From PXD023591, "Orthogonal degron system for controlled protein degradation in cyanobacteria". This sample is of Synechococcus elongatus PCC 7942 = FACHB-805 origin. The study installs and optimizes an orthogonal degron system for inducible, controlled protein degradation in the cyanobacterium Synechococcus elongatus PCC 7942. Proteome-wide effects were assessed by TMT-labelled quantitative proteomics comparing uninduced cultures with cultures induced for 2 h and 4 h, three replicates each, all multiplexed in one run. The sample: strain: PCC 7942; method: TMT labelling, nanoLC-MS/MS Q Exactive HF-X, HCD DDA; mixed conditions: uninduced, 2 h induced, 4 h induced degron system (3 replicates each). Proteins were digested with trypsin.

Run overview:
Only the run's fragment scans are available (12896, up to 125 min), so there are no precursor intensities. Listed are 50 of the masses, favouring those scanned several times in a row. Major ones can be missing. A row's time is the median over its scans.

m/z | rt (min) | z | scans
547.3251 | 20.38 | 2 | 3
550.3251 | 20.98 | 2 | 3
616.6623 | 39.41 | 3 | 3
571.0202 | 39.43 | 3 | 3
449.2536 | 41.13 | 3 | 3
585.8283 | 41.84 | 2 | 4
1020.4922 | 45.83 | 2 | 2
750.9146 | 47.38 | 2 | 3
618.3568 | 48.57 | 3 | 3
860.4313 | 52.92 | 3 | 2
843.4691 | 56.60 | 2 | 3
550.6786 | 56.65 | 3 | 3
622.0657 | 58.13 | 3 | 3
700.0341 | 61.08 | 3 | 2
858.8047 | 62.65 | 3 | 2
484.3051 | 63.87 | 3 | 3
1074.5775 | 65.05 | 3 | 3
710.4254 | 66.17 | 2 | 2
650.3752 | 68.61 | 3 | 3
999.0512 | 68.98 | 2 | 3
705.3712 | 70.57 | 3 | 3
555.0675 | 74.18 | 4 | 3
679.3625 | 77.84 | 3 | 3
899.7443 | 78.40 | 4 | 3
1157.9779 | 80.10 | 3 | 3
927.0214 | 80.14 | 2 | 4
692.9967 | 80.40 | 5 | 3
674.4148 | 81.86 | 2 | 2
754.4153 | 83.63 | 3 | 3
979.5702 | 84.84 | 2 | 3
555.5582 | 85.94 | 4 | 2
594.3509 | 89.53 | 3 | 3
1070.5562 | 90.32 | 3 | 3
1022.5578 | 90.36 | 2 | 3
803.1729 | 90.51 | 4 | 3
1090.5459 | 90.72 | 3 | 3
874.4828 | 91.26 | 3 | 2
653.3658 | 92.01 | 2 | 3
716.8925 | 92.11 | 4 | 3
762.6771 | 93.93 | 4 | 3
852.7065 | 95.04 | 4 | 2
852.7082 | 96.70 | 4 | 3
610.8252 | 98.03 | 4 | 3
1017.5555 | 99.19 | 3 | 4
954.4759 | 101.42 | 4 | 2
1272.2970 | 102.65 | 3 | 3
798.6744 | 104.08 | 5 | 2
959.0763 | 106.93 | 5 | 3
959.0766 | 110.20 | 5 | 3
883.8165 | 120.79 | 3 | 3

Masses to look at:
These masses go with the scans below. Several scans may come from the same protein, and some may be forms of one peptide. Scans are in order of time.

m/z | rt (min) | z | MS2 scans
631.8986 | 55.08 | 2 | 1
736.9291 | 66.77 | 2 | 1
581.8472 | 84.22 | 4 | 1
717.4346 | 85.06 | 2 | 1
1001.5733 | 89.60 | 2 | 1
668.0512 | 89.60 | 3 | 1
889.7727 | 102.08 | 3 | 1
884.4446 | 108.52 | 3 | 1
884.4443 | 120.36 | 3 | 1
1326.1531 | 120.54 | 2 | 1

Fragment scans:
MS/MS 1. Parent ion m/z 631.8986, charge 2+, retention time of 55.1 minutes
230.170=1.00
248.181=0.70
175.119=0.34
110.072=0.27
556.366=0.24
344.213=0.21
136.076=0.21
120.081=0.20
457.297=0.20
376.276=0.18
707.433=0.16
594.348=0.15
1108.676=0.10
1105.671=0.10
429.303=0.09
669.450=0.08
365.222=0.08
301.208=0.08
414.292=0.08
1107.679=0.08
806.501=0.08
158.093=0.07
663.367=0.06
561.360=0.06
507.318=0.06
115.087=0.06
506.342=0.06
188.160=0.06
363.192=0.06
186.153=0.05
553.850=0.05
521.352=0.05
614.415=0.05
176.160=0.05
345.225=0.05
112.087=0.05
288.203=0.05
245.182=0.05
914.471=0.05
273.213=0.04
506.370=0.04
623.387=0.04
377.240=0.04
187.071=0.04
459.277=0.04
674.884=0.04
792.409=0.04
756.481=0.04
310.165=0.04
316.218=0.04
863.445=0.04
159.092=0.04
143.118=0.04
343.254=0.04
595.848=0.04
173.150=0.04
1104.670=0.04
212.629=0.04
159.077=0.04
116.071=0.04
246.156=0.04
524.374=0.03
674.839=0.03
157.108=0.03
Possible identities:
- [TMT6plex]-NLVISMK[TMT6plex] - 99%
Assigned peaks: y1 = 376.28, y2 = 507.32, y3 = 594.35, y4 = 707.43, y5 = 806.50, b1 = 344.21, b2 = 457.30, b3 = 556.37, b4 = 669.45, b5 = 756.48, a1 = 316.22, a2 = 429.30, p-NH3^2+ = 623.39, intact tag = 230.17

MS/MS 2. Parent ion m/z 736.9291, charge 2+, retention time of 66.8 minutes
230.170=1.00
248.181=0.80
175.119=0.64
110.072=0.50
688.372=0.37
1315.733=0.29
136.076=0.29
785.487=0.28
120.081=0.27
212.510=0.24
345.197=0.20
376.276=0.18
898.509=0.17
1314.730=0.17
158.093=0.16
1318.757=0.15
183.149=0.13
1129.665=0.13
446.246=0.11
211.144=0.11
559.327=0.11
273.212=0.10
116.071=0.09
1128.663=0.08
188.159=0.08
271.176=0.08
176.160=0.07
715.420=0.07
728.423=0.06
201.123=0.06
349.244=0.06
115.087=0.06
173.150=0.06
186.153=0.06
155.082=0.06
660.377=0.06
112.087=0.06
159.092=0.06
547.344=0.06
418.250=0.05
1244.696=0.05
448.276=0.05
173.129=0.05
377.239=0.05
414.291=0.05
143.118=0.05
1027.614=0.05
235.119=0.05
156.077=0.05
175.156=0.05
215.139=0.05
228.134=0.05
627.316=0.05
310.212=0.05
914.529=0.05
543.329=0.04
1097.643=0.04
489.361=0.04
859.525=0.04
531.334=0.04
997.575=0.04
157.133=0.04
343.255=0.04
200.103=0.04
Possible identities:
- [TMT6plex]-DTLEPLVTSLR - 99%
Assigned peaks: y1 = 175.12, y7 = 785.49, y8 = 914.53, y9 = 1027.61, y10 = 1128.66, b1 = 345.20, b2 = 446.25, b3 = 559.33, b4 = 688.37, b6 = 898.51, b7 = 997.58, y1-NH3 = 158.09, y2-NH3 = 271.18, a2 = 418.25, a3 = 531.33, a4 = 660.38, p-NH3^2+ = 728.42, int PLV = 310.21, immonium R-NH3 = 112.09, intact tag = 230.17

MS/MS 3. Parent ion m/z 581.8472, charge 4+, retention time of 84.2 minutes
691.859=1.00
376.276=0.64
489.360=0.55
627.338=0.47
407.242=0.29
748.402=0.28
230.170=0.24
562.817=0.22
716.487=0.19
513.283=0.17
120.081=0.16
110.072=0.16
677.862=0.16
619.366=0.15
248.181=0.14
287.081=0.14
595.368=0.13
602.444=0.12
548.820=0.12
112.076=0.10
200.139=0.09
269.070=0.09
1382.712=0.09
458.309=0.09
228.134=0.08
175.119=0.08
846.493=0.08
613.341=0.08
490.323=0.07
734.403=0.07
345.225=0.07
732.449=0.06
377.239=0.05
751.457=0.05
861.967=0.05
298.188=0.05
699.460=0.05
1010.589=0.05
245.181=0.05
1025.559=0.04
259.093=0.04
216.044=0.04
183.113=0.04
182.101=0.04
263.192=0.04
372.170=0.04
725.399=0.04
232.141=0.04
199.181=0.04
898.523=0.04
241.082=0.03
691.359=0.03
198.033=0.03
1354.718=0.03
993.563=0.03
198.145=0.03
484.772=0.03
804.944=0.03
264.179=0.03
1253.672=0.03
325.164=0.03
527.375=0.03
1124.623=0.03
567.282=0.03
Possible identities:
- [TMT6plex]-RVPEEQGVEELINLIK[TMT6plex] - 99%
Assigned peaks: y1 = 376.28, y2 = 489.36, y2^2+ = 245.18, y3 = 602.44, y4 = 716.49, b6^2+ = 484.77, b7 = 1025.56, b7^2+ = 513.28, b8 = 1124.62, b8^2+ = 562.82, b9 = 1253.67, b9^2+ = 627.34, b10 = 1382.71, b10^2+ = 691.86, b11^2+ = 748.40, b12^2+ = 804.94, b13^2+ = 861.97, y4-NH3 = 699.46, a10 = 1354.72, int IN-CO = 200.14, int IN = 228.13, int EE-H2O = 241.08, int EE = 259.09, intact tag = 230.17

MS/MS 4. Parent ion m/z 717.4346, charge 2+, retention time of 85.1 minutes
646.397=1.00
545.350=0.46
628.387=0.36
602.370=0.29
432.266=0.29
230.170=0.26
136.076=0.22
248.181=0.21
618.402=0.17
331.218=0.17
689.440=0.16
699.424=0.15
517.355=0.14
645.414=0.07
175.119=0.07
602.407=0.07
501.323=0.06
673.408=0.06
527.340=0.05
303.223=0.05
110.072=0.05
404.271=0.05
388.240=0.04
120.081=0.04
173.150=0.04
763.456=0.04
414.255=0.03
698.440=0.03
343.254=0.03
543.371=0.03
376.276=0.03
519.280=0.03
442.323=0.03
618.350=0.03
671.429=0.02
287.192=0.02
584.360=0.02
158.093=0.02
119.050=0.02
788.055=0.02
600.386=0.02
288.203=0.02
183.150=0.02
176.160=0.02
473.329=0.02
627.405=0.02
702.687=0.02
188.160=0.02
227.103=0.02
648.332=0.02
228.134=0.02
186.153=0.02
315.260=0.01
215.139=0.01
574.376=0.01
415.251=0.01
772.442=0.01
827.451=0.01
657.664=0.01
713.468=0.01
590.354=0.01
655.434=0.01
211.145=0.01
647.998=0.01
Possible identities: unknown

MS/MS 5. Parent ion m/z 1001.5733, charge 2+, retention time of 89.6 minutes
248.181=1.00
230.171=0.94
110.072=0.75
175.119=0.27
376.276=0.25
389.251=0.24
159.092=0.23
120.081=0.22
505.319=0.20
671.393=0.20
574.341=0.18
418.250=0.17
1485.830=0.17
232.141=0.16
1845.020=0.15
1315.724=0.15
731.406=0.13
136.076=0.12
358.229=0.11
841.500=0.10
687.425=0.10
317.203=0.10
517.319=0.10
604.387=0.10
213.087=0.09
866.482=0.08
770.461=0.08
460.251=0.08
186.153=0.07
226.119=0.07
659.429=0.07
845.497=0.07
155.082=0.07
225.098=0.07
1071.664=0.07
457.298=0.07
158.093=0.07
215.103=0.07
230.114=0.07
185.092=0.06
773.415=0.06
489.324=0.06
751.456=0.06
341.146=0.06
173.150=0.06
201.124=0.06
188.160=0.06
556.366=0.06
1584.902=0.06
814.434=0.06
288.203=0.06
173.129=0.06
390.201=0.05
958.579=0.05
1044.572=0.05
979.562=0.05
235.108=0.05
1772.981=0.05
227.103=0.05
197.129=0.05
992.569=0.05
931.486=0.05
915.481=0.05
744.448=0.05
Possible identities:
- [TMT6plex]-STVGIGTLLAEGIGDTIR - 99%
Assigned peaks: y1 = 175.12, y2 = 288.20, y3 = 389.25, y7 = 731.41, y9 = 931.49, y10 = 1044.57, y13 = 1315.72, y15 = 1485.83, y16 = 1584.90, b1 = 317.20, b2 = 418.25, b3 = 517.32, b4 = 574.34, b5 = 687.43, b6 = 744.45, b7 = 845.50, b8 = 958.58, b9 = 1071.66, y1-NH3 = 158.09, a3 = 489.32, a5 = 659.43, p-H2O^2+ = 992.57, intact tag = 230.17

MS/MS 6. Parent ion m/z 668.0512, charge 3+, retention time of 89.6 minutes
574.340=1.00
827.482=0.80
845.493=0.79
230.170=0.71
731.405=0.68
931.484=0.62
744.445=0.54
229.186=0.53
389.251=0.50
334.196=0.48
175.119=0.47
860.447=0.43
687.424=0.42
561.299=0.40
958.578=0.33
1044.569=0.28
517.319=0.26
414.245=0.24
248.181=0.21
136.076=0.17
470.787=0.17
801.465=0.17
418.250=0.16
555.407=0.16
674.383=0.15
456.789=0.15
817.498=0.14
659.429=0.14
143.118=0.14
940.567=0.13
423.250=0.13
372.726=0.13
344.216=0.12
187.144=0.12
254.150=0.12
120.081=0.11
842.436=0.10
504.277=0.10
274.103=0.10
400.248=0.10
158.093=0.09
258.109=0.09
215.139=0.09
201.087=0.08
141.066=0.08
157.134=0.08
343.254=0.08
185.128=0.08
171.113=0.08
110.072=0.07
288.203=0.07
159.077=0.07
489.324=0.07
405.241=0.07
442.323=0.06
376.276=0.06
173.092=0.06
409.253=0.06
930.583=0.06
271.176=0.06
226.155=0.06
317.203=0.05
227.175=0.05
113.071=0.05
Same neutral mass as scan 5, in a different charge state and at about the same time. Recurring here: scan 5's b7, b8, y1, y2, y3, y7, y9 and y10.
Possible identities:
- [TMT6plex]-STVGIGTLLAEGIGDTIR - 99%
Assigned peaks: y1 = 175.12, y2 = 288.20, y3 = 389.25, y4 = 504.28, y5 = 561.30, y6 = 674.38, y7 = 731.41, y8 = 860.45, y9 = 931.48, y10 = 1044.57, b1 = 317.20, b2 = 418.25, b3 = 517.32, b4 = 574.34, b5 = 687.42, b6 = 744.45, b7 = 845.49, b8 = 958.58, y1-NH3 = 158.09, y2-NH3 = 271.18, y8-H2O = 842.44, b7-H2O = 827.48, b8-H2O = 940.57, a3 = 489.32, a5 = 659.43, a7 = 817.50, a8 = 930.58, int GT-H2O = 141.07, int GI-CO = 143.12, int LA-CO = 157.13, int GT = 159.08, int GI = 171.11, int AE-CO = 173.09, int LA = 185.13, int TL-CO = 187.14, int AE = 201.09, int TL = 215.14, int LL = 227.18, int AEG = 258.11, int GDT = 274.10, intact tag = 230.17

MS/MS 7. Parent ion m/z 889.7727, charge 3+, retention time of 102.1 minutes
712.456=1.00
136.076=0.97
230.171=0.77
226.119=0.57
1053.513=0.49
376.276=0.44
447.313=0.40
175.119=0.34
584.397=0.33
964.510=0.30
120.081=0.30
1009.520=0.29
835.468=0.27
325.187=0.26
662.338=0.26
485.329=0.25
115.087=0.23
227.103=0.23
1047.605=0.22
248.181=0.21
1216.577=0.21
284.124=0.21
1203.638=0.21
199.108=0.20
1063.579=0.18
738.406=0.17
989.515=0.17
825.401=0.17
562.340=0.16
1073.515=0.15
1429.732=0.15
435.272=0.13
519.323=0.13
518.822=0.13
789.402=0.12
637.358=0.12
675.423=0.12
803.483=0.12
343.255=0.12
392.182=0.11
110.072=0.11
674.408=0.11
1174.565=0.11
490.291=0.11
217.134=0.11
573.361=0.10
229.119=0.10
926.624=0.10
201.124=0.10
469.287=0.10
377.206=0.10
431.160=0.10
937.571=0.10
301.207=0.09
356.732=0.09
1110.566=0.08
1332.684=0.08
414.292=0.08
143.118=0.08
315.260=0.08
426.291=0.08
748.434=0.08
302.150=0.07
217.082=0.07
Possible identities:
- [TMT6plex]-M[Oxidation]LFTYGDTPEGM[Oxidation]VESALEFLR - 99%
Assigned peaks: y1 = 175.12, y3 = 435.27, y6 = 748.43, y7 = 835.47, y8 = 964.51, y9 = 1063.58, b1 = 377.21, b2 = 490.29, b3 = 637.36, b4 = 738.41, b7 = 1073.52, b8 = 1174.57, y11-CH4SO = 1203.64, y12-CH4SO = 1332.68, y13-CH4SO = 1429.73, b2-CH4SO = 426.29, b3-CH4SO = 573.36, b4-CH4SO = 674.41, b7-CH4SO = 1009.52, b8-CH4SO = 1110.57, int PEG = 284.12, int PEGM[Oxidation] = 431.16, immonium F = 120.08, immonium Y = 136.08, intact tag = 230.17
Probable second peptide in the scan: [TMT6plex]-ALAVQPQVLLLDEPFGALDAK[TMT6plex], charge 3, m/z 889.53; its peaks: y1 = 376.28, b2 = 414.29, y2 = 447.31, b3 = 485.33, y3 = 562.34, b4 = 584.40, y4 = 675.42, b5 = 712.46, y6 = 803.48, b7 = 937.57, y8 = 1047.61

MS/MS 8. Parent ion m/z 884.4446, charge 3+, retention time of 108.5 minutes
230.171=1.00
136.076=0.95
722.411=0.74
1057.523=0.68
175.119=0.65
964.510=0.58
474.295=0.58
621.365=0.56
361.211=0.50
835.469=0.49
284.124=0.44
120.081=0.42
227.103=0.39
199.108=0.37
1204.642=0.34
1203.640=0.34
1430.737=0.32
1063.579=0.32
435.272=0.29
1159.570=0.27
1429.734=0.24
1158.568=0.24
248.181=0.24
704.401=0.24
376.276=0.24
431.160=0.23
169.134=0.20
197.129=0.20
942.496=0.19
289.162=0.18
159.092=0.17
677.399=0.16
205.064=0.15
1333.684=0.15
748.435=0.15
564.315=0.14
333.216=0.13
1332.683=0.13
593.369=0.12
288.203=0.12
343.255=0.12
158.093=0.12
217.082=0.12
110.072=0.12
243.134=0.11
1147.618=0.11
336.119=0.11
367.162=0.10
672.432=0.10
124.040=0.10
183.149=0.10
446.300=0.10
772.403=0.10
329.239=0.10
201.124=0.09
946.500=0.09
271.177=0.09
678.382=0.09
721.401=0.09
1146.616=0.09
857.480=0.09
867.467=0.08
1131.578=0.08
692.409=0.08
Compared with scan 7, this peptide measures about 15.98 Da lighter. Shared peaks include scan 7's y1, y3, y6, y7, y8 and y9. Moved by the same mass: scan 7's b2 to 474.30, b3 to 621.37, b4 to 722.41, b7 to 1057.52, b8 to 1158.57.
Possible identities:
- [TMT6plex]-MLFTYGDTPEGM[Oxidation]VESALEFLR - 90%
Assigned peaks: y1 = 175.12, y2 = 288.20, y3 = 435.27, y4 = 564.32, y5 = 677.40, y6 = 748.44, y7 = 835.47, y8 = 964.51, y9 = 1063.58, b1 = 361.21, b2 = 474.30, b3 = 621.37, b4 = 722.41, b6 = 942.50, b7 = 1057.52, b8 = 1158.57, y1-NH3 = 158.09, y2-NH3 = 271.18, y8-H2O = 946.50, y10-CH4SO = 1146.62, y11-CH4SO = 1203.64, y12-CH4SO = 1332.68, y13-CH4SO = 1429.73, b4-H2O = 704.40, b5-H2O = 867.47, a1 = 333.22, a2 = 446.30, a3 = 593.37, int TP = 199.11, int GM[Oxidation] = 205.06, int DT = 217.08, int PE = 227.10, int LE = 243.13, int PEG = 284.12, int YGD = 336.12, int PEGM[Oxidation] = 431.16, immonium F = 120.08, immonium Y = 136.08, intact tag = 230.17, y10-CH4SO 13C = 1147.62, b8 13C = 1159.57, y11-CH4SO 13C = 1204.64, y12-CH4SO 13C = 1333.68, y13-CH4SO 13C = 1430.74

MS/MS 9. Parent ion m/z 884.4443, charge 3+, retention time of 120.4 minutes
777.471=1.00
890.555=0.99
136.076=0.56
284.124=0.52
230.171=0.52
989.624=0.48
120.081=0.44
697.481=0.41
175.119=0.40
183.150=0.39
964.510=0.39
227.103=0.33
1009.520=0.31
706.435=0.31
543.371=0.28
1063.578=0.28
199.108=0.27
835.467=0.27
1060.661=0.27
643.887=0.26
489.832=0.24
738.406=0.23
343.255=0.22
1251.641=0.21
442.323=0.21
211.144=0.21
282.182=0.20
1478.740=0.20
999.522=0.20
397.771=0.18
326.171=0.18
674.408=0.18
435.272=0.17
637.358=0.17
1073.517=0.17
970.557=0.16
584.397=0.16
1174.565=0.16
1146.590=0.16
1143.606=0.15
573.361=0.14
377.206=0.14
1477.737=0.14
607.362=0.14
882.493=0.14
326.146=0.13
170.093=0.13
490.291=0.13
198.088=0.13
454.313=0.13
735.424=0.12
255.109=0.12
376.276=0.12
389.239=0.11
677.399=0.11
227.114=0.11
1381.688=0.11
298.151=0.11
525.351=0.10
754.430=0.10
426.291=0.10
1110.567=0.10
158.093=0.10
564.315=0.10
The same precursor as scan 8, but 12 min later. A modification may sit on another residue here, which would move the fragments between the two sites. The peaks in common include that scan's y1, y3, y4, y5, y7, y8 and y9.
Possible identities:
- [TMT6plex]-M[Oxidation]LFTYGDTPEGMVESALEFLR - 90%
Assigned peaks: y1 = 175.12, y3 = 435.27, y4 = 564.32, y5 = 677.40, y7 = 835.47, y8 = 964.51, y9 = 1063.58, y11 = 1251.64, y13 = 1477.74, b1 = 377.21, b2 = 490.29, b3 = 637.36, b4 = 738.41, b7 = 1073.52, b8 = 1174.57, y1-NH3 = 158.09, b2-CH4SO = 426.29, b3-CH4SO = 573.36, b4-CH4SO = 674.41, b7-CH4SO = 1009.52, b8-CH4SO = 1110.57, int PEG = 284.12, immonium F = 120.08, immonium Y = 136.08, intact tag = 230.17, y13 13C = 1478.74
Probable second peptide in the scan: [TMT6plex]-FSLTGFAWPLAAFQEFSSGK[TMT6plex], charge 3, m/z 883.82; its peaks: y1 = 376.28, y4 = 607.36, b5 = 735.42, y5 = 754.43, b6 = 882.49

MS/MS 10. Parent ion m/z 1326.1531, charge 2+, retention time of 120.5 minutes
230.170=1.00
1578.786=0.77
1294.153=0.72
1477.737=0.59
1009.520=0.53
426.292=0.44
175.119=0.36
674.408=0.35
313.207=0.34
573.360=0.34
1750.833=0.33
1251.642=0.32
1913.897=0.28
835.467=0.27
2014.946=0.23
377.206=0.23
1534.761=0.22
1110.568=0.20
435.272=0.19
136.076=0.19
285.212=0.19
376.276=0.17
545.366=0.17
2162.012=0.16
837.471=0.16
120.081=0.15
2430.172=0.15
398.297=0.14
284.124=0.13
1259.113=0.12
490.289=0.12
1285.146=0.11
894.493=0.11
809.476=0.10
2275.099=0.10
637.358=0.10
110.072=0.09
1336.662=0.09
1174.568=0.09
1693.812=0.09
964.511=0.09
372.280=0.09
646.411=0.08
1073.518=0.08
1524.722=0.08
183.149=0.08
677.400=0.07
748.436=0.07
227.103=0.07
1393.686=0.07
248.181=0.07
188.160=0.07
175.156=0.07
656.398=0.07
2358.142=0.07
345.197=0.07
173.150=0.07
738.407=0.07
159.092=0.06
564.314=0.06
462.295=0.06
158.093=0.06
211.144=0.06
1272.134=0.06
Same neutral mass as scan 9, in a different charge state and at about the same time. Recurring here: that scan's y1, y3, y4, y5, y7, y8, y11 and y13.
Possible identities:
- [TMT6plex]-M[Oxidation]LFTYGDTPEGMVESALEFLR - 99%
Assigned peaks: y1 = 175.12, y3 = 435.27, y4 = 564.31, y5 = 677.40, y6 = 748.44, y7 = 835.47, y8 = 964.51, y11 = 1251.64, y13 = 1477.74, y14 = 1578.79, y15 = 1693.81, y16 = 1750.83, y17 = 1913.90, y18 = 2014.95, y19 = 2162.01, y20 = 2275.10, b1 = 377.21, b2 = 490.29, b3 = 637.36, b4 = 738.41, b7 = 1073.52, b8 = 1174.57, y1-NH3 = 158.09, b2-CH4SO = 426.29, b3-CH4SO = 573.36, b4-CH4SO = 674.41, b5-CH4SO = 837.47, b6-CH4SO = 894.49, b7-CH4SO = 1009.52, b8-CH4SO = 1110.57, b10-CH4SO = 1336.66, b11-CH4SO = 1393.69, b12-CH4SO = 1524.72, a2 = 462.30, p-CH4SO^2+ = 1294.15, int PE = 227.10, int PEG = 284.12, immonium F = 120.08, immonium Y = 136.08, intact tag = 230.17

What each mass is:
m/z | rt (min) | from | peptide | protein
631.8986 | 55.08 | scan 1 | [TMT6plex]-NLVISMK[TMT6plex] | ispG
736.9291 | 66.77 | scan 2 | [TMT6plex]-DTLEPLVTSLR | ispG
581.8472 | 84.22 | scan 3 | [TMT6plex]-RVPEEQGVEELINLIK[TMT6plex] | ispG
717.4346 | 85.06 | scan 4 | unknown | -
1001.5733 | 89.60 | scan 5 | [TMT6plex]-STVGIGTLLAEGIGDTIR | ispG
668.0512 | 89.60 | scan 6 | [TMT6plex]-STVGIGTLLAEGIGDTIR | ispG
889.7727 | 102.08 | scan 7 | [TMT6plex]-M[Oxidation]LFTYGDTPEGM[Oxidation]VESALEFLR | ispG
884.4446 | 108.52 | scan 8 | [TMT6plex]-MLFTYGDTPEGM[Oxidation]VESALEFLR | ispG
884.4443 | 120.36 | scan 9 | [TMT6plex]-M[Oxidation]LFTYGDTPEGMVESALEFLR | ispG
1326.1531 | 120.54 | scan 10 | [TMT6plex]-M[Oxidation]LFTYGDTPEGMVESALEFLR | ispG

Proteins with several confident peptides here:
- Scans 1, 2, 3, 5, 6, 7, 8, 9 and 10: 5 peptides of 4-hydroxy-3-methylbut-2-en-1-yl diphosphate synthase (ferredoxin) (ispG, Q31QC4). These scans cover residues 154-164, 183-203, 212-218, 262-279 and 380-395 of its 407 residues.